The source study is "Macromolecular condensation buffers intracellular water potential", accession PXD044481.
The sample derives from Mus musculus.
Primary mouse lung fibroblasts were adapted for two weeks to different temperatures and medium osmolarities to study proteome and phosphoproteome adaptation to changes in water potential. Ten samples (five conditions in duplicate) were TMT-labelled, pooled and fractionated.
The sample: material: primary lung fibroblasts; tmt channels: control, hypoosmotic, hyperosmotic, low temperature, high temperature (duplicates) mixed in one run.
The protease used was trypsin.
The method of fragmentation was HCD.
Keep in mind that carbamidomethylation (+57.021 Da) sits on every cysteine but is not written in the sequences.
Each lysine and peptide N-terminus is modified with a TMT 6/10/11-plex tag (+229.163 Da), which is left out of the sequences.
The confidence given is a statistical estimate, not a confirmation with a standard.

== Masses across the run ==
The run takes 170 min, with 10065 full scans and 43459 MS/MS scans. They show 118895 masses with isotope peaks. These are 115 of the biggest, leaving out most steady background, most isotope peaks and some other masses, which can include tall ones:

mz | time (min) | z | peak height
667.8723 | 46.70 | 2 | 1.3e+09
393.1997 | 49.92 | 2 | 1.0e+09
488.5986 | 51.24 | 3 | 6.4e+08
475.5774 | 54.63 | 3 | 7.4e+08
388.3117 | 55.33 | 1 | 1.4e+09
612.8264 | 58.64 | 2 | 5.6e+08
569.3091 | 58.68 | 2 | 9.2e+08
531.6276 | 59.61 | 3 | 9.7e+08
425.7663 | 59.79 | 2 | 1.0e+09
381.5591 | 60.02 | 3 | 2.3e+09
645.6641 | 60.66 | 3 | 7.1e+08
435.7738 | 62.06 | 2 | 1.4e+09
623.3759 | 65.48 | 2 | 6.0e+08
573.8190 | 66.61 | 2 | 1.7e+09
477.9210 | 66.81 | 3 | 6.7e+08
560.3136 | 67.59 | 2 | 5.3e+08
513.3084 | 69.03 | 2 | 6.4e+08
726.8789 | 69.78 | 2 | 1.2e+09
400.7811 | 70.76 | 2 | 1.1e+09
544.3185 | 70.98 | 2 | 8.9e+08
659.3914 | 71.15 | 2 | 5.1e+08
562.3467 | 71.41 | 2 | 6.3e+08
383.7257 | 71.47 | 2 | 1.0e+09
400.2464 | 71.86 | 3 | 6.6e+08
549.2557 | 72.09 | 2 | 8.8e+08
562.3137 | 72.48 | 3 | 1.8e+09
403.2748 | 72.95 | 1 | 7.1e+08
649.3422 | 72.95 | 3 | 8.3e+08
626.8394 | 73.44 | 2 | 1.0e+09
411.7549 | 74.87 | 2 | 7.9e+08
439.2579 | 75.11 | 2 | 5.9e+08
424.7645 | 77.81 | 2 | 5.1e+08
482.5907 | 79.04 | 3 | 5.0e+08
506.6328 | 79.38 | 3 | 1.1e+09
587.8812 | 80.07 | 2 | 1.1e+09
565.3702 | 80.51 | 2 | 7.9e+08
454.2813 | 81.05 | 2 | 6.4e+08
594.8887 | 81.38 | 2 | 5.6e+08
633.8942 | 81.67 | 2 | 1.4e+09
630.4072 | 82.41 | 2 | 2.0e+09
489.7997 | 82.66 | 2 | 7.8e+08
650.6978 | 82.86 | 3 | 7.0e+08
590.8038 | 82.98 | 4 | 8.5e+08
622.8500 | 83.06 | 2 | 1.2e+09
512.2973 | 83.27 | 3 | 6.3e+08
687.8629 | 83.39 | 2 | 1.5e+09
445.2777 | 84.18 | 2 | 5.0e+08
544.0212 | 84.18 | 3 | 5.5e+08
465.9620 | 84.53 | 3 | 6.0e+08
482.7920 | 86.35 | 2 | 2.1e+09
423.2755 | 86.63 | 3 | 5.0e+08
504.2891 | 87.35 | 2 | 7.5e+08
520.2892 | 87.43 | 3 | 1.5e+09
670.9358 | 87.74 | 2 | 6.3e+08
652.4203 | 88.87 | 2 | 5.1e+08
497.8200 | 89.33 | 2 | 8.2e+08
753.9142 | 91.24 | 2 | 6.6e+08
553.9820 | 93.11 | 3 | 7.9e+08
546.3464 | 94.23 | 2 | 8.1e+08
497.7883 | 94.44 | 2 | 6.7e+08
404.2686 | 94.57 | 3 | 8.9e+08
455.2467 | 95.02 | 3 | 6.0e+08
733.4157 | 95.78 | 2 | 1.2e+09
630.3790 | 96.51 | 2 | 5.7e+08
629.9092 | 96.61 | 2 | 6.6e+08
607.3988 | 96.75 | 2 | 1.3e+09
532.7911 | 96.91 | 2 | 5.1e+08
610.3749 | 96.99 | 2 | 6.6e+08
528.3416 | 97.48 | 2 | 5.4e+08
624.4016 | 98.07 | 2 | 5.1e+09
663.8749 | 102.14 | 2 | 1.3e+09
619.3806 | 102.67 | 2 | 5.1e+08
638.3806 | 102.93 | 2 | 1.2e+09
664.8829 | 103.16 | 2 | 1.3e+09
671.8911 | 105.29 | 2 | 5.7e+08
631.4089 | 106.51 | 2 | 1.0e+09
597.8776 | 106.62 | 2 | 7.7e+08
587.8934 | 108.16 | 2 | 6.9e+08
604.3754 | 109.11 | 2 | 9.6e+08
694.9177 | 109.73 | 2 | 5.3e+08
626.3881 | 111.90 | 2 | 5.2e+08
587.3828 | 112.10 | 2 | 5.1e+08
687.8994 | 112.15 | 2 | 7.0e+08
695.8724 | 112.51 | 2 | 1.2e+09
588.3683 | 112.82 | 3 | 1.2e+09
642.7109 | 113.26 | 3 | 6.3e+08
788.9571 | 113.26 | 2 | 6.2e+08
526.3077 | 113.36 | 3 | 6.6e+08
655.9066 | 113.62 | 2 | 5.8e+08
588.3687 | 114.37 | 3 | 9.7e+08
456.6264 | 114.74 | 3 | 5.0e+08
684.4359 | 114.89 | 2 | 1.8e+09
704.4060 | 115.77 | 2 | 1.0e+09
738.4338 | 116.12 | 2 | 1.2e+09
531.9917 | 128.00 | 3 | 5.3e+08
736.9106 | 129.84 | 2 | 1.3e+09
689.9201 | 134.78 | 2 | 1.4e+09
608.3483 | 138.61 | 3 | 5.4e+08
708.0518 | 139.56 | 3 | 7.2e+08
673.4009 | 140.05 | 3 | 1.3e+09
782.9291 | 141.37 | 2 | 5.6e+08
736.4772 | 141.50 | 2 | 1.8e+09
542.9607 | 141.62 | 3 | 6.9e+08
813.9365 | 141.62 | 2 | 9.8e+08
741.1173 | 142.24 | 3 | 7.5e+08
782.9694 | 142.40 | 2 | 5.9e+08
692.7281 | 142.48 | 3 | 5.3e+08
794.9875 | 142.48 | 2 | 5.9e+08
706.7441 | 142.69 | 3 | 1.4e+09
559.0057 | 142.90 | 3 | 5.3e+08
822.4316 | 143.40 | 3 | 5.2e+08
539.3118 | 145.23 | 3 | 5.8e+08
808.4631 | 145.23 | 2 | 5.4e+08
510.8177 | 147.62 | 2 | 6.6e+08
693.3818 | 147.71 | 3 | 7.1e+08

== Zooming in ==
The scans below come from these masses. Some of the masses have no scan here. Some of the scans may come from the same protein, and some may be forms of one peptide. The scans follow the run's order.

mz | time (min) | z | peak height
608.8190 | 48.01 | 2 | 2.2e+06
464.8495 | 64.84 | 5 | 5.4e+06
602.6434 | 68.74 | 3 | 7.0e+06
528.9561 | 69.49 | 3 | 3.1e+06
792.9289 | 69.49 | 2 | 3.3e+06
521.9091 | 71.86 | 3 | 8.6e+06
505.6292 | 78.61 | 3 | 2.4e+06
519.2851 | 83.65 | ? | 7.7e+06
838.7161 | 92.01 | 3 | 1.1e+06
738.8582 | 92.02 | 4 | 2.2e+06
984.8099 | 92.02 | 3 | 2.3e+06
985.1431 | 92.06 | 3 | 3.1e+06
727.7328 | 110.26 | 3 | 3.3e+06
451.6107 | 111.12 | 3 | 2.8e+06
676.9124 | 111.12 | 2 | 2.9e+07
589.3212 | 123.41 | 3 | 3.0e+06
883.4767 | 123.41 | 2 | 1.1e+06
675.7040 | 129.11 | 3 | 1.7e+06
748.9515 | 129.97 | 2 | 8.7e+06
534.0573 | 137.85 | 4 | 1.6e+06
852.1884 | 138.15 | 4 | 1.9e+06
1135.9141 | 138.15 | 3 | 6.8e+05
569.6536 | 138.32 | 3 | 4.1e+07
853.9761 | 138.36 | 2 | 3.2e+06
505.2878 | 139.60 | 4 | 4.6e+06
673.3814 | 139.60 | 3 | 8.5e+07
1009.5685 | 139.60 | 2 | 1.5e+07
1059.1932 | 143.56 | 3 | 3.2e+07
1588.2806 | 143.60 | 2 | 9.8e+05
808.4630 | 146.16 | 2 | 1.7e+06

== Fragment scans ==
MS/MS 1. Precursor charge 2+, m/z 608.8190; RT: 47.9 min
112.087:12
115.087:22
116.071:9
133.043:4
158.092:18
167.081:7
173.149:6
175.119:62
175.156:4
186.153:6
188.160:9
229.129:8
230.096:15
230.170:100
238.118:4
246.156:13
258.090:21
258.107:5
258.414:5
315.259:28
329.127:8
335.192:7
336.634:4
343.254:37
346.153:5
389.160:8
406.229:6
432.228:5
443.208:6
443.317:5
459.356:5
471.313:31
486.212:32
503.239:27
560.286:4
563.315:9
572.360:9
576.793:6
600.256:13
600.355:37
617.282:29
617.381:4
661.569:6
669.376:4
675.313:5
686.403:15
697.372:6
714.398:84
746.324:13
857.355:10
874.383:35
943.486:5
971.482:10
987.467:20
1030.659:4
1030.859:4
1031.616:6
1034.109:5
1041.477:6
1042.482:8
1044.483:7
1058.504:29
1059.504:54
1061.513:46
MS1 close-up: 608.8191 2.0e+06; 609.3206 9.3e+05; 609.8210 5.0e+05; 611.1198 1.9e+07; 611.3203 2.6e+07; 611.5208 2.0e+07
Possible peptides:
- LQENPCAR	99%
Source protein: DENN domain containing 4A (Dennd4a, E9Q8V6)
Assignments: 112.087 (immonium R-17) | 133.043 (immonium C(cam)) | 158.092 (y1-17) | 175.119 (y1) | 229.129 (y2-17) | 230.096 (int(PC-28)) | 230.170 (whole tag) | 246.156 (y2) | 258.090 (int(PC)) | 258.107 (int(QE)) | 315.259 (a1) | 329.127 (int(PCA)) | 343.254 (b1) | 389.160 (y3-17) | 443.317 (a2) | 471.313 (b2) | 486.212 (y4-17) | 503.239 (y4) | 572.360 (a3) | 600.256 (y5-17) | 600.355 (b3) | 617.282 (y5) | 686.403 (a4) | 697.372 (b4-17) | 714.398 (b4) | 746.324 (y6) | 857.355 (y7-17) | 874.383 (y7) | 943.486 (a6) | 971.482 (b6)

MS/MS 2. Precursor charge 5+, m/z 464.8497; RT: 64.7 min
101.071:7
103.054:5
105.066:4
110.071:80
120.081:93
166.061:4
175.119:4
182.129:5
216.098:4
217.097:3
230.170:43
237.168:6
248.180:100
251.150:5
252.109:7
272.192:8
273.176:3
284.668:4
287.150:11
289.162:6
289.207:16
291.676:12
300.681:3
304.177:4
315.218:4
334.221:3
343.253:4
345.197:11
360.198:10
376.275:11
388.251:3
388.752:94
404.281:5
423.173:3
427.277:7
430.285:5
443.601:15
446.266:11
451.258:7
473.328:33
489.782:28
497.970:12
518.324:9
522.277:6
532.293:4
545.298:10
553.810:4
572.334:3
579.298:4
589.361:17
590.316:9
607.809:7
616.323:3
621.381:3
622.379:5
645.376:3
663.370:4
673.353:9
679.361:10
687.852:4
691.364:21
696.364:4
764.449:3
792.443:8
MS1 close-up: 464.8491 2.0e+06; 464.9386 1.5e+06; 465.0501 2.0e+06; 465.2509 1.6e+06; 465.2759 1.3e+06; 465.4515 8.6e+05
Possible peptides:
- FSSQIHNNGQSDFRPK	99%
Source protein: Lysyl oxidase homolog 2 (Loxl2, P58022)
Assignments: 101.071 (immonium Q) | 110.071 (immonium H) | 120.081 (immonium F) | 216.098 (int(SQ)) | 230.170 (whole tag) | 237.168 (y2^2+) | 251.150 (int(IH)) | 252.109 (int(HN)) | 304.177 (int(FR)) | 315.218 (y3^2+) | 376.275 (y1) | 388.752 (y4^2+) | 423.173 (int(HNNG)) | 446.266 (y5^2+) | 473.328 (y2) | 489.782 (y6^2+) | 522.277 (b7^2+) | 545.298 (y7-17^2+) | 553.810 (y7^2+) | 579.298 (b8^2+) | 607.809 (b9^2+) | 679.361 (b4) | 687.852 (y10-17^2+) | 696.364 (y10^2+) | 764.449 (a5) | 792.443 (b5)

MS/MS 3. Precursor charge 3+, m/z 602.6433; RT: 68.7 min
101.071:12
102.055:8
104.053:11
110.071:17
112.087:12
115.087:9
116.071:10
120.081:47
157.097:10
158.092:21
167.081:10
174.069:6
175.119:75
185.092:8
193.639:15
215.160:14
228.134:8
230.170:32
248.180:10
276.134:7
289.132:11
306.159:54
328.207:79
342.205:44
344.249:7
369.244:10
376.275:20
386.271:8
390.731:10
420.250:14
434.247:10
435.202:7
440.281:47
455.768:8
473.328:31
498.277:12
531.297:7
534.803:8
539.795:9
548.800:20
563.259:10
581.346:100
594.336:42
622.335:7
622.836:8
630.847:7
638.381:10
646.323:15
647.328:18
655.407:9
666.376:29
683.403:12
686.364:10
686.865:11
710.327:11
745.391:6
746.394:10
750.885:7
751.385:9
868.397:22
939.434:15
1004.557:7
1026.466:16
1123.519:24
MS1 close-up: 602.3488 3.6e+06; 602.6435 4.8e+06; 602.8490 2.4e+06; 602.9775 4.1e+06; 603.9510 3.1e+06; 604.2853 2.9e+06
Possible peptides:
- RAPEPSAGTFQEMR	99%
Source protein: Rho guanine nucleotide exchange factor 40 (Arhgef40, Q3UPH7)
Assignments: 101.071 (immonium Q) | 102.055 (immonium E) | 104.053 (immonium M) | 112.087 (immonium R-17) | 120.081 (immonium F) | 157.097 (int(PS-28)) | 158.092 (y1-17) | 167.081 (int(PS-18)) | 175.119 (y1) | 185.092 (int(PS)) | 193.639 (b1^2+) | 230.170 (whole tag) | 276.134 (int(FQ)) | 289.132 (y2-17) | 306.159 (y2) | 342.205 (b4^2+) | 386.271 (b1) | 390.731 (b5^2+) | 434.247 (b6^2+) | 435.202 (y3) | 440.281 (b2-17) | 498.277 (b8^2+) | 539.795 (b9-18^2+) | 548.800 (b9^2+) | 563.259 (y4) | 622.335 (b10^2+) | 622.836 (b10^2+ isotope) | 655.407 (a4) | 666.376 (b4-17) | 683.403 (b4) | 686.364 (b11^2+) | 686.865 (b11^2+ isotope) | 710.327 (y5) | 750.885 (b12^2+) | 751.385 (b12^2+ isotope) | 868.397 (y7) | 939.434 (y8) | 1026.466 (y9) | 1123.519 (y10)

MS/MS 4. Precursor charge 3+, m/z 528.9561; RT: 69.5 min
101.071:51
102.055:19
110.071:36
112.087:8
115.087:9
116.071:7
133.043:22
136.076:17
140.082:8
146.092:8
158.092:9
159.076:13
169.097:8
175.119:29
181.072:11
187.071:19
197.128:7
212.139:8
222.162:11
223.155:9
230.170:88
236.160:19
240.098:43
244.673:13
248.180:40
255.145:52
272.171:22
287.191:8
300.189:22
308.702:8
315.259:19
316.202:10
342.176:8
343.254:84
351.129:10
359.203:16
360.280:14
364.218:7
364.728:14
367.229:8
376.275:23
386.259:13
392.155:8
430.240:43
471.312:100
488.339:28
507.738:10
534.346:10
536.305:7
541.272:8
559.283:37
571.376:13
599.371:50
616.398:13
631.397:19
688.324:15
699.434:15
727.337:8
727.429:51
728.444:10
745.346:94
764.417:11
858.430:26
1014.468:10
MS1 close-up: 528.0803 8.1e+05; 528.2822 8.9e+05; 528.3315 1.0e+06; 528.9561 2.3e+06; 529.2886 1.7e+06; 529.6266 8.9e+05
Possible peptides:
- IQQQLGEEASPR	99%
Source protein: Rho guanine nucleotide exchange factor 40 (Arhgef40, Q3UPH7)
Assignments: 101.071 (immonium Q) | 102.055 (immonium E) | 112.087 (immonium R-17) | 158.092 (y1-17) | 159.076 (int(AS)) | 175.119 (y1) | 187.071 (int(GE)) | 230.170 (whole tag) | 255.145 (y2-17) | 272.171 (y2) | 315.259 (a1) | 342.176 (y3-17) | 343.254 (b1) | 359.203 (y3) | 430.240 (y4) | 471.312 (b2) | 541.272 (y5-18) | 559.283 (y5) | 571.376 (a3) | 599.371 (b3) | 688.324 (y6) | 699.434 (a4) | 727.337 (y7-18) | 727.429 (b4) | 745.346 (y7) | 858.430 (y8)

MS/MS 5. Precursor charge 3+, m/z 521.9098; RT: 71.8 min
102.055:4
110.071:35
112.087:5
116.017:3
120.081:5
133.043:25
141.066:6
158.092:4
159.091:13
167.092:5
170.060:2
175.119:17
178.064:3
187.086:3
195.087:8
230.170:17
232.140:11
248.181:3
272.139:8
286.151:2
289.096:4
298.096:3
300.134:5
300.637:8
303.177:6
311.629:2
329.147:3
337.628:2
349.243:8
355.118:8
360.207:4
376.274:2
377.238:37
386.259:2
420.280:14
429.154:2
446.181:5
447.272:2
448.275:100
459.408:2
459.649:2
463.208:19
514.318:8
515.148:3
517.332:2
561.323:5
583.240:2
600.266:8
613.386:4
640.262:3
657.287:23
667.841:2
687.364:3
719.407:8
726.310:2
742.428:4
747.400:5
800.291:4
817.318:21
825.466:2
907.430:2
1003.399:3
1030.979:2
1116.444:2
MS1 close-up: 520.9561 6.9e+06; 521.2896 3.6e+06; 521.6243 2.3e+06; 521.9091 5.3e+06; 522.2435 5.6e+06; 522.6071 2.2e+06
Possible peptides:
- YAPWCGHCQR	99%
Source protein: Protein disulfide-isomerase A6 (Pdia6, Q922R8)
Assignments: 110.071 (immonium H) | 112.087 (immonium R-17) | 133.043 (immonium C(cam)) | 158.092 (y1-17) | 159.091 (immonium W) | 175.119 (y1) | 230.170 (whole tag) | 286.151 (y2-17) | 300.637 (y4^2+) | 303.177 (y2) | 329.147 (y5^2+) | 355.118 (int(CGH)) | 446.181 (y3-17) | 463.208 (y3) | 515.148 (int(CGHC)) | 561.323 (b3) | 583.240 (y4-17) | 600.266 (y4) | 640.262 (y5-17) | 657.287 (y5) | 719.407 (a4) | 747.400 (b4) | 800.291 (y6-17) | 817.318 (y6) | 907.430 (b5) | 1003.399 (y7)

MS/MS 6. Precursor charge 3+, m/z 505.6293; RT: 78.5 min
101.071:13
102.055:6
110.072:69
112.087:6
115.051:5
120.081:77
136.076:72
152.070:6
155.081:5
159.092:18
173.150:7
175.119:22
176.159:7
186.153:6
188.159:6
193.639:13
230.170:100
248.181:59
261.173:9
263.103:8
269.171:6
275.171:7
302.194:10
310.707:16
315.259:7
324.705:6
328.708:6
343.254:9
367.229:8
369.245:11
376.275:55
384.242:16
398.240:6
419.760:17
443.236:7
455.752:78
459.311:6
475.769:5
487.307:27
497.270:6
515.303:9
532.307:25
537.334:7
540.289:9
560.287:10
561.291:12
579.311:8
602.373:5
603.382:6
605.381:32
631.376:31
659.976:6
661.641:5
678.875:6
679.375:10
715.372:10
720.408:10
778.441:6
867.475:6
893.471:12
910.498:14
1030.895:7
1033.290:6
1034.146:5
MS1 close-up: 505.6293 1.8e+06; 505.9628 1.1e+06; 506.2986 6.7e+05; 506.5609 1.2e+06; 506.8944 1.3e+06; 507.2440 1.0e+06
Possible peptides:
- RYVFDTQK	99%
Source protein: Selenocysteine-specific elongation factor (Eefsec, Q9JHW4)
Assignments: 101.071 (immonium Q) | 112.087 (immonium R-17) | 120.081 (immonium F) | 136.076 (immonium Y) | 193.639 (b1^2+) | 230.170 (whole tag) | 263.103 (int(FD)) | 275.171 (b2^2+) | 324.705 (b3^2+) | 376.275 (y1) | 398.240 (b4^2+) | 455.752 (b5^2+) | 487.307 (y2-17) | 497.270 (b6-18^2+) | 532.307 (b2-17) | 605.381 (y3) | 631.376 (b3-17) | 720.408 (y4) | 778.441 (b4-17) | 867.475 (y5) | 893.471 (b5-17) | 910.498 (b5)

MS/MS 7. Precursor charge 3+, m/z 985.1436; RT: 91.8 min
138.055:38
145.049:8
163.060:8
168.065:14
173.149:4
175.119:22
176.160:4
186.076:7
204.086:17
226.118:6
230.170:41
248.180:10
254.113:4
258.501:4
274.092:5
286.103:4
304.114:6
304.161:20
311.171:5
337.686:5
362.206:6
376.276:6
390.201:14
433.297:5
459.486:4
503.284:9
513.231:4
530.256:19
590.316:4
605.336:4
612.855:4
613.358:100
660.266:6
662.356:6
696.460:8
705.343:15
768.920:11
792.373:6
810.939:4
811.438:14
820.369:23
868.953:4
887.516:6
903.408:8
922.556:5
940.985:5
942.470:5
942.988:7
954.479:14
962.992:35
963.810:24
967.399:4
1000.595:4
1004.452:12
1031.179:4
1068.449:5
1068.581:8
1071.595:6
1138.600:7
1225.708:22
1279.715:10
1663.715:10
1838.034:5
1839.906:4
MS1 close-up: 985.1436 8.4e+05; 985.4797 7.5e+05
Possible peptides:
- CLSDDM(+15.99)TPSSLCDPQLKPEER as its M+1 isotope	99%
Source protein: Thrombospondin type-1 domain-containing protein 4 (Thsd4, Q3UTY6)
Assignments: 175.119 (y1) | 226.118 (int(PQ)) | 230.170 (whole tag) | 304.161 (y2) | 362.206 (a1) | 390.201 (b1) | 503.284 (b2) | 513.231 (y4-17) | 530.256 (y4) | 590.316 (b3) | 613.358 (y8^2+) | 660.266 (int(PSSLCD)) | 662.356 (y9-17^2+) | 696.460 (int(PQLK)) | 705.343 (b4) | 792.373 (a5) | 820.369 (b5) | 887.516 (y5) | 903.408 (b6-64) | 922.556 (int(PQLKPE)) | 942.988 (y14^2+) | 967.399 (b6) | 1000.595 (y6) | 1004.452 (b7-64) | 1068.449 (b7) | 1225.708 (y8) | 1663.715 (b13-64)

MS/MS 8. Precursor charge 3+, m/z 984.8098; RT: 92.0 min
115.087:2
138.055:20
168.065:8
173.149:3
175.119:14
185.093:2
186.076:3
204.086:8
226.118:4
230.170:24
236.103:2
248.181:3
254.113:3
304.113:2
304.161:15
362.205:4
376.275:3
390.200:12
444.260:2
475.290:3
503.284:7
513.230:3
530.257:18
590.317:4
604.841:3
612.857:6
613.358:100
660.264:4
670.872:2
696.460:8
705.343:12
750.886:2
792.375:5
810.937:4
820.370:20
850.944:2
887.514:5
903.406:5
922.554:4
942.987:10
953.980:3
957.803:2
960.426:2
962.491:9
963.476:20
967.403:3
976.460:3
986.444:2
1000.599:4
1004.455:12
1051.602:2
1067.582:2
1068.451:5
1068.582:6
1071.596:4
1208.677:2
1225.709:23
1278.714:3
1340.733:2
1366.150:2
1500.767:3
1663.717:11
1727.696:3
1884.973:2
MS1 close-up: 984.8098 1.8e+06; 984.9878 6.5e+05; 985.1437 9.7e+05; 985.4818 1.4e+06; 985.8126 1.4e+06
Possible peptides:
- CLSDDM(+15.99)TPSSLCDPQLKPEER	99%
Source protein: Thrombospondin type-1 domain-containing protein 4 (Thsd4, Q3UTY6)
Assignments: 175.119 (y1) | 185.093 (int(PS)) | 226.118 (int(PQ)) | 230.170 (whole tag) | 304.161 (y2) | 362.205 (a1) | 390.200 (b1) | 444.260 (y5^2+) | 475.290 (a2) | 503.284 (b2) | 513.230 (y4-17) | 530.257 (y4) | 590.317 (b3) | 604.841 (y8-17^2+) | 613.358 (y8^2+) | 660.264 (int(PSSLCD)) | 670.872 (y9^2+) | 696.460 (int(PQLK)) | 705.343 (b4) | 750.886 (y10^2+) | 792.375 (a5) | 820.370 (b5) | 850.944 (y12^2+) | 887.514 (y5) | 903.406 (b6-64) | 922.554 (int(PQLKPE)) | 942.987 (y14^2+) | 963.476 (precursor-64^3+) | 967.403 (b6) | 1000.599 (y6) | 1004.455 (b7-64) | 1068.451 (b7) | 1208.677 (y8-17) | 1225.709 (y8) | 1340.733 (y9) | 1500.767 (y10) | 1663.717 (b13-64) | 1727.696 (b13) | 1884.973 (y14)

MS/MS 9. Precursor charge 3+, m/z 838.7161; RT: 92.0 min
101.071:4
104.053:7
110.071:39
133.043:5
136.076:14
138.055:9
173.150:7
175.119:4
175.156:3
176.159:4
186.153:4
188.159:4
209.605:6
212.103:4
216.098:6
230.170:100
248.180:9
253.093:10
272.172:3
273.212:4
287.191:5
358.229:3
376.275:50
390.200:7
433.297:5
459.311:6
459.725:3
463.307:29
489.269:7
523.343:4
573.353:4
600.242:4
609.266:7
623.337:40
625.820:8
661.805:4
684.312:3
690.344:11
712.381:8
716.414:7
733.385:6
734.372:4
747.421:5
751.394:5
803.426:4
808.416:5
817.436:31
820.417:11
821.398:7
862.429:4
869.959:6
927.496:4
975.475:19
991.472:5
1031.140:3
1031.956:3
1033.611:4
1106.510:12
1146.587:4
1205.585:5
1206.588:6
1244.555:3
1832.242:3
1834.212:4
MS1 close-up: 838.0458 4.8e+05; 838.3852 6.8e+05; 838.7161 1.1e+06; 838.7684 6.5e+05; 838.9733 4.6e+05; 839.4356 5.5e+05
Possible peptides:
- CVSNIGDMVHDEECNM(+15.99)K as its M+2 isotope	95%
Source protein: Thrombospondin type-1 domain-containing protein 4 (Thsd4, Q3UTY6)
Assignments: 104.053 (immonium M) | 110.071 (immonium H) | 133.043 (immonium C(cam)) | 230.170 (whole tag) | 376.275 (y1) | 390.200 (b1) | 459.311 (y2-64) | 489.269 (b2) | 573.353 (y3-64) | 690.344 (b4) | 733.385 (y4-64) | 803.426 (b5) | 862.429 (y5-64) | 975.475 (b7) | 991.472 (y6-64) | 1106.510 (b8) | 1205.585 (b9) | 1206.588 (b9 isotope)

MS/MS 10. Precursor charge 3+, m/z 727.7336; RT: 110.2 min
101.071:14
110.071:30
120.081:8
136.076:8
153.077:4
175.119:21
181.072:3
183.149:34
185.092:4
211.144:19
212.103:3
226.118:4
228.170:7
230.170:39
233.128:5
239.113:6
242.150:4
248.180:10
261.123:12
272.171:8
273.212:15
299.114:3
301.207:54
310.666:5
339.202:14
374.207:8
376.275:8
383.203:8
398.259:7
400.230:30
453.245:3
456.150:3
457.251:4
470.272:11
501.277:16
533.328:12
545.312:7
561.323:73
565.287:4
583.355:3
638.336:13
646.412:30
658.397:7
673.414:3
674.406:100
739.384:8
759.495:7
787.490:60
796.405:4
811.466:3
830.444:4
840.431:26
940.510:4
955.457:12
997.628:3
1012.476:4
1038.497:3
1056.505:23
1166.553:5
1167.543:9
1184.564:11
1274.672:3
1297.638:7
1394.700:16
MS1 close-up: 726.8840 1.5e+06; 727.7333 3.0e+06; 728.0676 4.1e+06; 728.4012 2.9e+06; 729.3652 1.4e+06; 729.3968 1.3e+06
Possible peptides:
- APYILPLQTDTTHTPQR	99%
Source protein: Thrombospondin type-1 domain-containing protein 4 (Thsd4, Q3UTY6)
Assignments: 101.071 (immonium Q) | 110.071 (immonium H) | 136.076 (immonium Y) | 175.119 (y1) | 183.149 (int(LP-28)) | 211.144 (int(LP)) | 226.118 (int(PQ)) | 230.170 (whole tag) | 233.128 (int(PY-28)) | 239.113 (int(TH)) | 242.150 (int(LQ)) | 261.123 (int(PY)) | 273.212 (a1) | 301.207 (b1) | 310.666 (y5-18^2+) | 339.202 (int(PLQ)) | 374.207 (int(PYI)) | 383.203 (y3-17) | 398.259 (b2) | 400.230 (y3) | 501.277 (y4) | 533.328 (a3) | 561.323 (b3) | 638.336 (y5) | 646.412 (a4) | 674.406 (b4) | 739.384 (y6) | 759.495 (a5) | 787.490 (b5) | 840.431 (y7) | 955.457 (y8) | 997.628 (b7) | 1038.497 (y9-18) | 1056.505 (y9) | 1166.553 (y10-18) | 1167.543 (y10-17) | 1184.564 (y10) | 1297.638 (y11) | 1394.700 (y12)

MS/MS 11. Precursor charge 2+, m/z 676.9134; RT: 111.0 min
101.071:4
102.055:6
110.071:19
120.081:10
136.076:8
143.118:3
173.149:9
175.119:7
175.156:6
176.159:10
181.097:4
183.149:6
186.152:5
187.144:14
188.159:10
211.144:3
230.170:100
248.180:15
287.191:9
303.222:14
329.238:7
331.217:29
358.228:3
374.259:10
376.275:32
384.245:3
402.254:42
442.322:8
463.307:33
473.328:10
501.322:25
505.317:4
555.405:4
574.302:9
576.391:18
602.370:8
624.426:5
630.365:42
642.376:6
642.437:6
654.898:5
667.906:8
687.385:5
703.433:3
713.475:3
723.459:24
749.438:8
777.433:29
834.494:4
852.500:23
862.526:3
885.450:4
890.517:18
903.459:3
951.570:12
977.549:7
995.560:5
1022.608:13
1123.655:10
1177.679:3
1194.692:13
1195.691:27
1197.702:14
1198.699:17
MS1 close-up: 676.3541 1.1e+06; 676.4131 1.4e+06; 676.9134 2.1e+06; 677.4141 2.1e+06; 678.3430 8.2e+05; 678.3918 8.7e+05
Possible peptides:
- TAVEFLSK	99%
Source protein: ATP-dependent RNA helicase DHX30 (Dhx30, Q99PU8)
Assignments: 102.055 (immonium E) | 120.081 (immonium F) | 230.170 (whole tag) | 303.222 (a1) | 331.217 (b1) | 374.259 (a2) | 376.275 (y1) | 384.245 (b2-18) | 402.254 (b2) | 463.307 (y2) | 473.328 (a3) | 501.322 (b3) | 576.391 (y3) | 602.370 (a4) | 630.365 (b4) | 667.906 (precursor-18^2+) | 723.459 (y4) | 749.438 (a5) | 777.433 (b5) | 834.494 (y5-18) | 852.500 (y5) | 862.526 (a6) | 890.517 (b6) | 951.570 (y6) | 977.549 (b7) | 1022.608 (y7)

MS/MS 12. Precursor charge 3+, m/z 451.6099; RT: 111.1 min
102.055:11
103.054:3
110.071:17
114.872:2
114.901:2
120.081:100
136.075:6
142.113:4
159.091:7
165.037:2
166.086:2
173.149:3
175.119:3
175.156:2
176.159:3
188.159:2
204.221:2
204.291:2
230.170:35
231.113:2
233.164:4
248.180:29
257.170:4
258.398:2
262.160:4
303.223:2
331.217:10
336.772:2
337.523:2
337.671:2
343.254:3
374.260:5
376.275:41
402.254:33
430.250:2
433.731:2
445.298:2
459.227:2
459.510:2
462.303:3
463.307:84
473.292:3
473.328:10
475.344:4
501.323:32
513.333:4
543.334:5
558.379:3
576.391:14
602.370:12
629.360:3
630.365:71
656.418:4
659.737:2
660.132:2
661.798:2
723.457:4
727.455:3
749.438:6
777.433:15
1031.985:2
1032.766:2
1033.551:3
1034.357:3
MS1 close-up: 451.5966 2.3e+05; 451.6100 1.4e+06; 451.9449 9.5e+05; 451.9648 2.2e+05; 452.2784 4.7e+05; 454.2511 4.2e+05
The same neutral mass as scan 11, in a different charge state and at about the same time. Recurring here: that scan's b2, b3, b4, b5, y1, y2, y3 and y4.
Possible peptides:
- TAVEFLSK	99%
Source protein: ATP-dependent RNA helicase DHX30 (Dhx30, Q99PU8)
Assignments: 102.055 (immonium E) | 120.081 (immonium F) | 230.170 (whole tag) | 303.223 (a1) | 331.217 (b1) | 374.260 (a2) | 376.275 (y1) | 402.254 (b2) | 445.298 (y2-18) | 463.307 (y2) | 473.328 (a3) | 501.323 (b3) | 558.379 (y3-18) | 576.391 (y3) | 602.370 (a4) | 630.365 (b4) | 723.457 (y4) | 749.438 (a5) | 777.433 (b5)

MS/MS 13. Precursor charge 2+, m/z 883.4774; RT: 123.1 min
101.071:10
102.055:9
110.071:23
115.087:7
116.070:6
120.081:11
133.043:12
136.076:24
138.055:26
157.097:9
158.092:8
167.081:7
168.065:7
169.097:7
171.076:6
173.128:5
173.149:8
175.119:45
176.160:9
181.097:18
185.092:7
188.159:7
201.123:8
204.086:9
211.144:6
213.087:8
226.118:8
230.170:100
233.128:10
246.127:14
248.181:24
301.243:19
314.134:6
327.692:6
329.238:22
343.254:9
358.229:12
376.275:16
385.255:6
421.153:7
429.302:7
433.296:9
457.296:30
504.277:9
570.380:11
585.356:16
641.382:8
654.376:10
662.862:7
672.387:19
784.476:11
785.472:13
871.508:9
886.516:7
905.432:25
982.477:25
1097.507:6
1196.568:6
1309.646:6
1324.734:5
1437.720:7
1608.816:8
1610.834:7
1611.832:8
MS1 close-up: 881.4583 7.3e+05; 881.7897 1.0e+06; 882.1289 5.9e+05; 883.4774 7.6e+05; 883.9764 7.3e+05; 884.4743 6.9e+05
Possible peptides:
- VQLVDSVYCIGQR	99%
Source protein: Cytoplasmic protein NCK2 (Nck2, O55033)
Assignments: 101.071 (immonium Q) | 133.043 (immonium C(cam)) | 136.076 (immonium Y) | 158.092 (y1-17) | 175.119 (y1) | 230.170 (whole tag) | 301.243 (a1) | 329.238 (b1) | 429.302 (a2) | 457.296 (b2) | 570.380 (b3) | 784.476 (b5) | 871.508 (b6) | 982.477 (y8) | 1097.507 (y9) | 1196.568 (y10) | 1309.646 (y11) | 1437.720 (y12)

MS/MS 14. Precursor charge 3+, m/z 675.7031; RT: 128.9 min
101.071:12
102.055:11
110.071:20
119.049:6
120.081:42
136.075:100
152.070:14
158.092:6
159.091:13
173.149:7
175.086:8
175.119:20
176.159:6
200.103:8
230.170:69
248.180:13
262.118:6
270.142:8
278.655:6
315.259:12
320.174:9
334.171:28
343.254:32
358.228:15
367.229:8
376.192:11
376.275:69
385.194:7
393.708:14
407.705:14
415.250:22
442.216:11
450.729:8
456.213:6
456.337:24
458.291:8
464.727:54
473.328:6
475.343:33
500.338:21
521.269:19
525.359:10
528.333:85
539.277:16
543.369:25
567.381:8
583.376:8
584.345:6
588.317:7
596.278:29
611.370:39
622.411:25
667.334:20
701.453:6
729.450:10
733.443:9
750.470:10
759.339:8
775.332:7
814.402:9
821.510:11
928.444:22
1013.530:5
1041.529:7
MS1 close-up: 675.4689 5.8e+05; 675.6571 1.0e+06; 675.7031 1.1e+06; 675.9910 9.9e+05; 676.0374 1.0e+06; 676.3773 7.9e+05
Possible peptides:
- HGDQFNLYAQFVK	99%
Source protein: Rho guanine nucleotide exchange factor 40 (Arhgef40, Q3UPH7)
Assignments: 101.071 (immonium Q) | 110.071 (immonium H) | 120.081 (immonium F) | 136.075 (immonium Y) | 200.103 (int(AQ)) | 230.170 (whole tag) | 262.118 (int(FN)) | 270.142 (b3^2+) | 334.171 (b4^2+) | 367.229 (b1) | 376.275 (y1) | 407.705 (b5^2+) | 456.213 (b6-17^2+) | 464.727 (b6^2+) | 475.343 (y2) | 521.269 (b7^2+) | 539.277 (b3) | 622.411 (y3) | 667.334 (b4) | 733.443 (y4-17) | 750.470 (y4) | 814.402 (b5) | 821.510 (y5) | 928.444 (b6) | 1013.530 (a7) | 1041.529 (b7)

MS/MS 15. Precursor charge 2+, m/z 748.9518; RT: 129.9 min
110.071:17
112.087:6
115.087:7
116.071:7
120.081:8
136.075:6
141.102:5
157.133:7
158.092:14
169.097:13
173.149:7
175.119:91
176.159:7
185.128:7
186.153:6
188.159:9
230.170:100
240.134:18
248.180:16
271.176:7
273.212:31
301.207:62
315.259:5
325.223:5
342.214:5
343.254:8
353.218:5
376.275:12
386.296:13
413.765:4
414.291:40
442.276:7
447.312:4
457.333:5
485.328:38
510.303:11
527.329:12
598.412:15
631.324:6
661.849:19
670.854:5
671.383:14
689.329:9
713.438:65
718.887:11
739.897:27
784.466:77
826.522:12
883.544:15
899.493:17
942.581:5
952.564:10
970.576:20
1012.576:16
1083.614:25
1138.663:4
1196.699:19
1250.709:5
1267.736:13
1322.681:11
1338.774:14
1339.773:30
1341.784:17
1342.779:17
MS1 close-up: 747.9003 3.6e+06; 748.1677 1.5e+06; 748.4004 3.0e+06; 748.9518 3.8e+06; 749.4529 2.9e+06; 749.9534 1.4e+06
Possible peptides:
- ALALDLGSPAALR	99%
Source protein: Rho guanine nucleotide exchange factor 40 (Arhgef40, Q3UPH7)
Assignments: 112.087 (immonium R-17) | 141.102 (int(PA-28)) | 157.133 (int(LA-28)) | 158.092 (y1-17) | 169.097 (int(PA)) | 175.119 (y1) | 185.128 (int(LA)) | 230.170 (whole tag) | 240.134 (int(PAA)) | 271.176 (y2-17) | 273.212 (a1) | 301.207 (b1) | 342.214 (y3-17) | 353.218 (int(PAAL)) | 386.296 (a2) | 414.291 (b2) | 457.333 (a3) | 485.328 (b3) | 510.303 (y5-17) | 527.329 (y5) | 598.412 (b4) | 671.383 (y7) | 713.438 (b5) | 784.466 (y8) | 826.522 (b6) | 883.544 (b7) | 899.493 (y9) | 942.581 (a8) | 952.564 (b8-18) | 970.576 (b8) | 1012.576 (y10) | 1083.614 (y11) | 1138.663 (b10) | 1196.699 (y12)

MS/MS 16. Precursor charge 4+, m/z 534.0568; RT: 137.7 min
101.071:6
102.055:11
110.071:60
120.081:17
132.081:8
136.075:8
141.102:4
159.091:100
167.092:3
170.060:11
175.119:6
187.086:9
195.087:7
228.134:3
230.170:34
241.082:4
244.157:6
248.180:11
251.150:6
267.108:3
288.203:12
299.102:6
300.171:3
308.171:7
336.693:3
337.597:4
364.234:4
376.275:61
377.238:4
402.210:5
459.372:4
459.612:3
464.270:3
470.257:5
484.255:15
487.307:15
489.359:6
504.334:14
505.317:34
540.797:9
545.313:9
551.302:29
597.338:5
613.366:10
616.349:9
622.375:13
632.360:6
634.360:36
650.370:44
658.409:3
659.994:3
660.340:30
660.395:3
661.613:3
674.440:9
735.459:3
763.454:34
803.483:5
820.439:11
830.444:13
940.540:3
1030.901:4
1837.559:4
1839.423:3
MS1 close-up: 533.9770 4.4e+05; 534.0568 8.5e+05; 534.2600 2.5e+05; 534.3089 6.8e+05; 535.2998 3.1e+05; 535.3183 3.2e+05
Possible peptides:
- SIDDIGHLIHEGLQK	99%
Source protein: Tetratricopeptide repeat protein 17 (Ttc17, E9PVB5)
Assignments: 101.071 (immonium Q) | 102.055 (immonium E) | 110.071 (immonium H) | 230.170 (whole tag) | 244.157 (y2-17^2+) | 308.171 (int(IGH)) | 364.234 (int(HLI)) | 376.275 (y1) | 484.255 (b7^2+) | 487.307 (y2-17) | 504.334 (y2) | 540.797 (b8^2+) | 545.313 (b3) | 597.338 (b9^2+) | 660.340 (b4) | 674.440 (y4) | 803.483 (y5) | 830.444 (b6) | 940.540 (y6)

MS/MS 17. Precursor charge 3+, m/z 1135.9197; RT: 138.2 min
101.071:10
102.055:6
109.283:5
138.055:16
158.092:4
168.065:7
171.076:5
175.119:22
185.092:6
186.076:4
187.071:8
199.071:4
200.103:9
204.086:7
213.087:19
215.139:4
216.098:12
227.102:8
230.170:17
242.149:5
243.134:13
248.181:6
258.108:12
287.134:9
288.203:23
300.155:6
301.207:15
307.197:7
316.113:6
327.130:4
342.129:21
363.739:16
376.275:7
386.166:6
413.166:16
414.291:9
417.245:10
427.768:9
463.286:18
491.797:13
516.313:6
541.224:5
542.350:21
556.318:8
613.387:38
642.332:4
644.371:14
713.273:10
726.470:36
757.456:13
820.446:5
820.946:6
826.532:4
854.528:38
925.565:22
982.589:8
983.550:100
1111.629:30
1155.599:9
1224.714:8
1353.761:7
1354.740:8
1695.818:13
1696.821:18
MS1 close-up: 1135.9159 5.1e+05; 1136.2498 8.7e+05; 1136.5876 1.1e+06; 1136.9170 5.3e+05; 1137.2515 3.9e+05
Possible peptides:
- ALQALQAGELESQAAPDEAQGDPELGAVELR	99%
Source protein: Serine/threonine-protein kinase N1 (Pkn1, P70268)
Assignments: 101.071 (immonium Q) | 102.055 (immonium E) | 158.092 (y1-17) | 175.119 (y1) | 185.092 (int(PD-28)) | 187.071 (int(GE)) | 200.103 (int(QA)) | 213.087 (int(PD)) | 215.139 (int(EL-28)) | 216.098 (int(SQ)) | 227.102 (int(PE)) | 230.170 (whole tag) | 242.149 (int(LQ)) | 243.134 (int(EL)) | 258.108 (int(AGE)) | 287.134 (int(SQA)) | 288.203 (y2) | 300.155 (int(GEL)) | 301.207 (b1) | 316.113 (int(DEA)) | 342.129 (int(PDE)) | 386.166 (int(QAGE)) | 413.166 (int(APDE)) | 414.291 (b2) | 417.245 (y3) | 516.313 (y4) | 541.224 (int(PDEAQ)) | 542.350 (b3) | 613.387 (b4) | 642.332 (y12^2+) | 644.371 (y6) | 726.470 (b5) | 757.456 (y7) | 826.532 (a6) | 854.528 (b6) | 925.565 (b7) | 982.589 (b8) | 983.550 (y9) | 1111.629 (b9) | 1155.599 (y11) | 1224.714 (b10) | 1353.761 (b11) | 1695.818 (y16) | 1696.821 (y16 isotope)

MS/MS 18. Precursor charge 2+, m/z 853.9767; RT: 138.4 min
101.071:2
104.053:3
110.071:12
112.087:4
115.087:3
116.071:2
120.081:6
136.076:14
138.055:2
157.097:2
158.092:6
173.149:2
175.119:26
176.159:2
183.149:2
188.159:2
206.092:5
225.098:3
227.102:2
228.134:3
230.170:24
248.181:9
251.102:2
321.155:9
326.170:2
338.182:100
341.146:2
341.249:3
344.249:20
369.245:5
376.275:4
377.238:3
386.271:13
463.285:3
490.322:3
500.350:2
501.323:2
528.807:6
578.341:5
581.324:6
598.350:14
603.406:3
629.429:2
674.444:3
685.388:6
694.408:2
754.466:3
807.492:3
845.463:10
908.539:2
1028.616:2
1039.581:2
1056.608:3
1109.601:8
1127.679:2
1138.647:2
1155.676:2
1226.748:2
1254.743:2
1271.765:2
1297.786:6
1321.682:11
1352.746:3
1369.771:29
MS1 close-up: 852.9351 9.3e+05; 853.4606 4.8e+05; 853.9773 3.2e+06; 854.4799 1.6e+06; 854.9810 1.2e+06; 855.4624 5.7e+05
Possible peptides:
- RPDLLTMVVDYR	99%
Source protein: Astrocytic phosphoprotein PEA-15 (Pea15, Q62048)
Assignments: 104.053 (immonium M) | 112.087 (immonium R-17) | 136.076 (immonium Y) | 158.092 (y1-17) | 175.119 (y1) | 230.170 (whole tag) | 321.155 (y2-17) | 326.170 (int(PDL)) | 338.182 (y2) | 386.271 (b1) | 463.285 (b6^2+) | 528.807 (b7^2+) | 578.341 (b8^2+) | 581.324 (b3-17) | 598.350 (b3) | 685.388 (b10^2+) | 694.408 (b4-17) | 807.492 (b5-17) | 845.463 (precursor-17^2+) | 908.539 (b6-17) | 1028.616 (a7) | 1039.581 (b7-17) | 1056.608 (b7) | 1109.601 (y9) | 1127.679 (a8) | 1138.647 (b8-17) | 1155.676 (b8) | 1226.748 (a9) | 1254.743 (b9) | 1321.682 (y11) | 1352.746 (b10-17) | 1369.771 (b10)

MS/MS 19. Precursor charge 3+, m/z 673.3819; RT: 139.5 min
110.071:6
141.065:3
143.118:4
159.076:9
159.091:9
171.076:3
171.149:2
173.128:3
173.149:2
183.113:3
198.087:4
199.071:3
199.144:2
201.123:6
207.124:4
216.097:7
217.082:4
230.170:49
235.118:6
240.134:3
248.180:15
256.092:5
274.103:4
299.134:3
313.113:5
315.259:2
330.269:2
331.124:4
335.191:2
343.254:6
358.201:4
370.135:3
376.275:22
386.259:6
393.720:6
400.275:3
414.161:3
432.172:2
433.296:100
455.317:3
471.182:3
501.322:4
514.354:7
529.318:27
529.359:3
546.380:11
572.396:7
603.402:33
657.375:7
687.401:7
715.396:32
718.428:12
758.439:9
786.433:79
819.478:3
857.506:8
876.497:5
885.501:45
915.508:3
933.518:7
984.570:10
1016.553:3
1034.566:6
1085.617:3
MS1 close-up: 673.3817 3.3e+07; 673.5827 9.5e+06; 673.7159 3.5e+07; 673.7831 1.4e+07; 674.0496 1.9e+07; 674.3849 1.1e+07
Possible peptides:
- LGEWAVVTGGTDGIGK	99%
Source protein: Very-long-chain 3-oxoacyl-CoA reductase (Hsd17b12, O70503)
Assignments: 141.065 (int(TG-18)) | 159.076 (int(TG)) | 159.091 (immonium W) | 171.149 (int(VV-28)) | 173.128 (int(VT-28)) | 183.113 (int(VT-18)) | 198.087 (int(TGG-18)) | 199.071 (int(TD-18)) | 199.144 (int(VV)) | 201.123 (int(VT)) | 216.097 (int(TGG)) | 217.082 (int(TD)) | 230.170 (whole tag) | 256.092 (int(GTD-18)) | 274.103 (int(GTD)) | 315.259 (a1) | 331.124 (int(GGTD)) | 343.254 (b1) | 376.275 (y1) | 400.275 (b2) | 433.296 (y2) | 501.322 (a3) | 529.318 (b3) | 529.359 (y3-17) | 546.380 (y3) | 603.402 (y4) | 687.401 (a4) | 715.396 (b4) | 718.428 (y5) | 758.439 (a5) | 786.433 (b5) | 819.478 (y6) | 857.506 (a6) | 876.497 (y7) | 885.501 (b6) | 915.508 (y8-18) | 933.518 (y8) | 984.570 (b7) | 1016.553 (y9-18) | 1034.566 (y9) | 1085.617 (b8)

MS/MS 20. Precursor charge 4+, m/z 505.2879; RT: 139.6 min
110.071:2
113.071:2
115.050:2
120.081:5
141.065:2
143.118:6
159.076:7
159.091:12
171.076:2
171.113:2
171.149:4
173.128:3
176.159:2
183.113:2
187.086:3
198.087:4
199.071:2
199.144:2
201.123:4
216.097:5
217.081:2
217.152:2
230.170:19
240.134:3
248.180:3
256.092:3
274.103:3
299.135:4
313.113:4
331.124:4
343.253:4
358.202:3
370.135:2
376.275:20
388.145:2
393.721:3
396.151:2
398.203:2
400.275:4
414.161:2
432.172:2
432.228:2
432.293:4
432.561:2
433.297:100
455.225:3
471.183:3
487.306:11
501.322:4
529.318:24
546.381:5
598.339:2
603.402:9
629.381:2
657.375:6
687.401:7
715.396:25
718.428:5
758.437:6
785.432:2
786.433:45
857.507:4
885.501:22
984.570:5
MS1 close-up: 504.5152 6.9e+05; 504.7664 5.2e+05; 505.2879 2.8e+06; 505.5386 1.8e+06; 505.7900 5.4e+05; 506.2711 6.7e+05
The same neutral mass as scan 19, in a different charge state and at about the same time. Recurring here: that scan's b5, b6, b7, y1, y2, y3, y4 and y5.
Possible peptides:
- LGEWAVVTGGTDGIGK	99%
Source protein: Very-long-chain 3-oxoacyl-CoA reductase (Hsd17b12, O70503)
Assignments: 115.050 (int(GG)) | 141.065 (int(TG-18)) | 143.118 (int(AV-28)) | 159.076 (int(TG)) | 159.091 (immonium W) | 171.113 (int(AV)) | 171.149 (int(VV-28)) | 173.128 (int(VT-28)) | 183.113 (int(VT-18)) | 198.087 (int(TGG-18)) | 199.071 (int(TD-18)) | 199.144 (int(VV)) | 201.123 (int(VT)) | 216.097 (int(TGG)) | 217.081 (int(TD)) | 217.152 (y2^2+) | 230.170 (whole tag) | 256.092 (int(GTD-18)) | 274.103 (int(GTD)) | 331.124 (int(GGTD)) | 343.253 (b1) | 376.275 (y1) | 400.275 (b2) | 433.297 (y2) | 501.322 (a3) | 529.318 (b3) | 546.381 (y3) | 603.402 (y4) | 687.401 (a4) | 715.396 (b4) | 718.428 (y5) | 758.437 (a5) | 786.433 (b5) | 857.507 (a6) | 885.501 (b6) | 984.570 (b7)

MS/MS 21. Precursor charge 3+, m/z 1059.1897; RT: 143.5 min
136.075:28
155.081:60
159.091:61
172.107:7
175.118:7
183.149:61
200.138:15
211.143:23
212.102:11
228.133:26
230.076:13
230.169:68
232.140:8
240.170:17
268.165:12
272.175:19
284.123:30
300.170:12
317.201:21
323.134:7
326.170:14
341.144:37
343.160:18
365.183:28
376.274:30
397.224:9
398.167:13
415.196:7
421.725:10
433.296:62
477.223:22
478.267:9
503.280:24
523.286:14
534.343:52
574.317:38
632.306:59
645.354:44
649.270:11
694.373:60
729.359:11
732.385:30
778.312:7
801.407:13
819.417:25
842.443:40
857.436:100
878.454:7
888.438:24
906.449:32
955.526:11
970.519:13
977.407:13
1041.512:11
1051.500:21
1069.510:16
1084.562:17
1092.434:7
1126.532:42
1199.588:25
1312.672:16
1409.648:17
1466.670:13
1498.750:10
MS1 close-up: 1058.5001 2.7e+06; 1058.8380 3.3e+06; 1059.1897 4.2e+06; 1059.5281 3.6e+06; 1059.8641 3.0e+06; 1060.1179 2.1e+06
Possible peptides:
- SWAASSSYGPGEGPIWLDNIYCTGK as its M+1 isotope	99%
Source protein: Lysyl oxidase homolog 2 (Loxl2, P58022)
Assignments: 136.075 (immonium Y) | 155.081 (int(GP)) | 159.091 (immonium W) | 183.149 (int(PI-28)) | 200.138 (int(NI-28)) | 211.143 (int(PI)) | 212.102 (int(GPG)) | 228.133 (int(NI)) | 230.076 (int(DN)) | 230.169 (whole tag) | 268.165 (int(GPI)) | 272.175 (int(IW-28)) | 284.123 (int(PGE)) | 300.170 (int(IW)) | 317.201 (b1) | 341.144 (int(GPGE)) | 343.160 (int(LDN)) | 376.274 (y1) | 397.224 (int(PIW)) | 415.196 (int(WLD)) | 433.296 (y2) | 503.280 (b2) | 534.343 (y3) | 574.317 (b3) | 645.354 (b4) | 694.373 (y4) | 732.385 (b5) | 801.407 (b6-18) | 819.417 (b6) | 857.436 (y5) | 878.454 (a7) | 888.438 (b7-18) | 906.449 (b7) | 970.519 (y6) | 1041.512 (a8) | 1051.500 (b8-18) | 1069.510 (b8) | 1084.562 (y7) | 1126.532 (b9) | 1199.588 (y8) | 1312.672 (y9) | 1409.648 (b12) | 1466.670 (b13) | 1498.750 (y10)

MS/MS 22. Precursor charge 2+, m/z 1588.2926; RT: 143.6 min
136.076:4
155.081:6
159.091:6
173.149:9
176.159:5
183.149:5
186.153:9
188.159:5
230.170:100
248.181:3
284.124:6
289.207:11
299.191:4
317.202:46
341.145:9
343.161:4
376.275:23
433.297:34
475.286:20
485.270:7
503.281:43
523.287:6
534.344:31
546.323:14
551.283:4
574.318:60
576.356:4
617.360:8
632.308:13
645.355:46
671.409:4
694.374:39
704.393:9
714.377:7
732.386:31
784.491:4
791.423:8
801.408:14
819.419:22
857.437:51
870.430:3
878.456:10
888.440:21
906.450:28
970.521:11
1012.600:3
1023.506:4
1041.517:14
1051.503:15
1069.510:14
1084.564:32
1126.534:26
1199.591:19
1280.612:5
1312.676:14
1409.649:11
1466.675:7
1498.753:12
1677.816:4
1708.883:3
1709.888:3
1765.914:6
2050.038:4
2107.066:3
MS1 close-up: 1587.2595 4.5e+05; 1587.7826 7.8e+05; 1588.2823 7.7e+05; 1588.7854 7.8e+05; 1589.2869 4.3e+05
Possible peptides:
- SWAASSSYGPGEGPIWLDNIYCTGK as its M+1 isotope	90%
Source protein: Lysyl oxidase homolog 2 (Loxl2, P58022)
Assignments: 136.076 (immonium Y) | 155.081 (int(GP)) | 159.091 (immonium W) | 230.170 (whole tag) | 284.124 (int(PGE)) | 289.207 (a1) | 317.202 (b1) | 341.145 (int(GPGE)) | 343.161 (int(LDN)) | 376.275 (y1) | 433.297 (y2) | 475.286 (a2) | 485.270 (b2-18) | 503.281 (b2) | 534.344 (y3) | 546.323 (a3) | 551.283 (int(PGEGPI)) | 574.318 (b3) | 617.360 (a4) | 645.355 (b4) | 694.374 (y4) | 704.393 (a5) | 714.377 (b5-18) | 732.386 (b5) | 791.423 (a6) | 801.408 (b6-18) | 819.419 (b6) | 857.437 (y5) | 878.456 (a7) | 888.440 (b7-18) | 906.450 (b7) | 970.521 (y6) | 1041.517 (a8) | 1051.503 (b8-18) | 1069.510 (b8) | 1084.564 (y7) | 1126.534 (b9) | 1199.591 (y8) | 1280.612 (b11) | 1312.676 (y9) | 1409.649 (b12) | 1466.675 (b13) | 1498.753 (y10) | 1708.883 (y12) | 1709.888 (y12 isotope) | 1765.914 (y13)

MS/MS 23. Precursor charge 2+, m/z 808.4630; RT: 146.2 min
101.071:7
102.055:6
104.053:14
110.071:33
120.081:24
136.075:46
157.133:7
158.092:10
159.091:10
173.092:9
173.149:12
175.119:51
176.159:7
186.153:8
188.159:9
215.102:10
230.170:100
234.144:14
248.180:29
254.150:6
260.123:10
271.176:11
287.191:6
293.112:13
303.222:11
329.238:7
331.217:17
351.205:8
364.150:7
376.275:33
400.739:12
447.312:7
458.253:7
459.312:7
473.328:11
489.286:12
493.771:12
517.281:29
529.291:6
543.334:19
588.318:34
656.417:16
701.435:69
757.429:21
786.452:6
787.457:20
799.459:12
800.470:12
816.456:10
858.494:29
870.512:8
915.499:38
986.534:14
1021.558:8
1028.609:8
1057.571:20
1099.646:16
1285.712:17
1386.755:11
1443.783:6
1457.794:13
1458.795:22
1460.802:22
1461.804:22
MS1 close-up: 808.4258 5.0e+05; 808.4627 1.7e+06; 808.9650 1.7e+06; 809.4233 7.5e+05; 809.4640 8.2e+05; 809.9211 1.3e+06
Possible peptides:
- TGEAIVDAALSALR	99%
Source protein: Protein disulfide-isomerase A6 (Pdia6, Q922R8)
Assignments: 102.055 (immonium E) | 158.092 (y1-17) | 175.119 (y1) | 230.170 (whole tag) | 271.176 (y2-17) | 303.222 (a1) | 331.217 (b1) | 489.286 (a3) | 517.281 (b3) | 588.318 (b4) | 701.435 (y7) | 799.459 (precursor-18^2+) | 800.470 (b6) | 816.456 (y8) | 915.499 (b7) | 986.534 (b8) | 1028.609 (y10) | 1057.571 (b9) | 1099.646 (y11) | 1285.712 (y13)

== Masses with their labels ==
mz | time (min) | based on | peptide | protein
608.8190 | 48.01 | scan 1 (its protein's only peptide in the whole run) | LQENPCAR | Dennd4a (rests on one peptide)
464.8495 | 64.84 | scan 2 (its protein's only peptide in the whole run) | FSSQIHNNGQSDFRPK | Loxl2 (rests on one peptide)
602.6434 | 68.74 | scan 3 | RAPEPSAGTFQEMR | Arhgef40
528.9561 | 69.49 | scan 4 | IQQQLGEEASPR | Arhgef40
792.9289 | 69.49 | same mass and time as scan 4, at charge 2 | IQQQLGEEASPR | Arhgef40
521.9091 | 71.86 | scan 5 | YAPWCGHCQR | Pdia6
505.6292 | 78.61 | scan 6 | RYVFDTQK | Eefsec
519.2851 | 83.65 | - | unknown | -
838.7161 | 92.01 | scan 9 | CVSNIGDMVHDEECNM(+15.99)K as its M+2 isotope | Thsd4
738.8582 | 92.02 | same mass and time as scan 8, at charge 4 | CLSDDM(+15.99)TPSSLCDPQLKPEER | Thsd4
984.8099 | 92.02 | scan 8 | CLSDDM(+15.99)TPSSLCDPQLKPEER | Thsd4
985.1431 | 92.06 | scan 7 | CLSDDM(+15.99)TPSSLCDPQLKPEER as its M+1 isotope | Thsd4
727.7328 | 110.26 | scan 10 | APYILPLQTDTTHTPQR | Thsd4
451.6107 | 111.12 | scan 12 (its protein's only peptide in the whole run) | TAVEFLSK | Dhx30 (rests on one peptide)
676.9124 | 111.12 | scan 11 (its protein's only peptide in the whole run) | TAVEFLSK | Dhx30 (rests on one peptide)
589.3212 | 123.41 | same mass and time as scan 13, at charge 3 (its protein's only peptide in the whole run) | VQLVDSVYCIGQR | Nck2 (rests on one peptide)
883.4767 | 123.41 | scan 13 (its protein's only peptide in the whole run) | VQLVDSVYCIGQR | Nck2 (rests on one peptide)
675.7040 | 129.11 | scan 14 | HGDQFNLYAQFVK | Arhgef40
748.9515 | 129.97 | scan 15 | ALALDLGSPAALR | Arhgef40
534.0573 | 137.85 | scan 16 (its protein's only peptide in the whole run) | SIDDIGHLIHEGLQK | Ttc17 (rests on one peptide)
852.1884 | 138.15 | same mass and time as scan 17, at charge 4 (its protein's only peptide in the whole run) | ALQALQAGELESQAAPDEAQGDPELGAVELR | Pkn1 (rests on one peptide)
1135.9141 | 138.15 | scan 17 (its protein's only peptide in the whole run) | ALQALQAGELESQAAPDEAQGDPELGAVELR | Pkn1 (rests on one peptide)
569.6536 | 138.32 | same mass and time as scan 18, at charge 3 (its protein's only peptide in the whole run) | RPDLLTMVVDYR | Pea15 (rests on one peptide)
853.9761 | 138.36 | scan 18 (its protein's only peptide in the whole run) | RPDLLTMVVDYR | Pea15 (rests on one peptide)
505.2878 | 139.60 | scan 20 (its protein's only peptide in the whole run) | LGEWAVVTGGTDGIGK | Hsd17b12 (rests on one peptide)
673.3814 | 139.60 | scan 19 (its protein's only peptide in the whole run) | LGEWAVVTGGTDGIGK | Hsd17b12 (rests on one peptide)
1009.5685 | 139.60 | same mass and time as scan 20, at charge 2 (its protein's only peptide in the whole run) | LGEWAVVTGGTDGIGK | Hsd17b12 (rests on one peptide)
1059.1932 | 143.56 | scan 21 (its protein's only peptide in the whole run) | SWAASSSYGPGEGPIWLDNIYCTGK as its M+1 isotope | Loxl2 (rests on one peptide)
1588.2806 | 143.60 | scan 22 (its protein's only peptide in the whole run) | SWAASSSYGPGEGPIWLDNIYCTGK as its M+1 isotope | Loxl2 (rests on one peptide)
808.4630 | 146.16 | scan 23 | TGEAIVDAALSALR | Pdia6

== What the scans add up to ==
- Scans 2, 21 and 22: 2 peptides of Lysyl oxidase homolog 2 (Loxl2, P58022). These scans cover residues 110-134 and 601-616 of its 776 residues.
- Scans 3, 4, 14 and 15: 4 peptides of Rho guanine nucleotide exchange factor 40 (Arhgef40, Q3UPH7). These scans cover residues 908-934, 950-961 and 1160-1172 of its 1517 residues.
- Scans 5 and 23: 2 peptides of Protein disulfide-isomerase A6 (Pdia6, Q922R8). These scans cover residues 51-60 and 119-132 of its 440 residues.
- Scans 7, 8, 9 and 10: 3 peptides of Thrombospondin type-1 domain-containing protein 4 (Thsd4, Q3UTY6). These scans cover residues 172-188, 763-779 and 939-959 of its 1018 residues.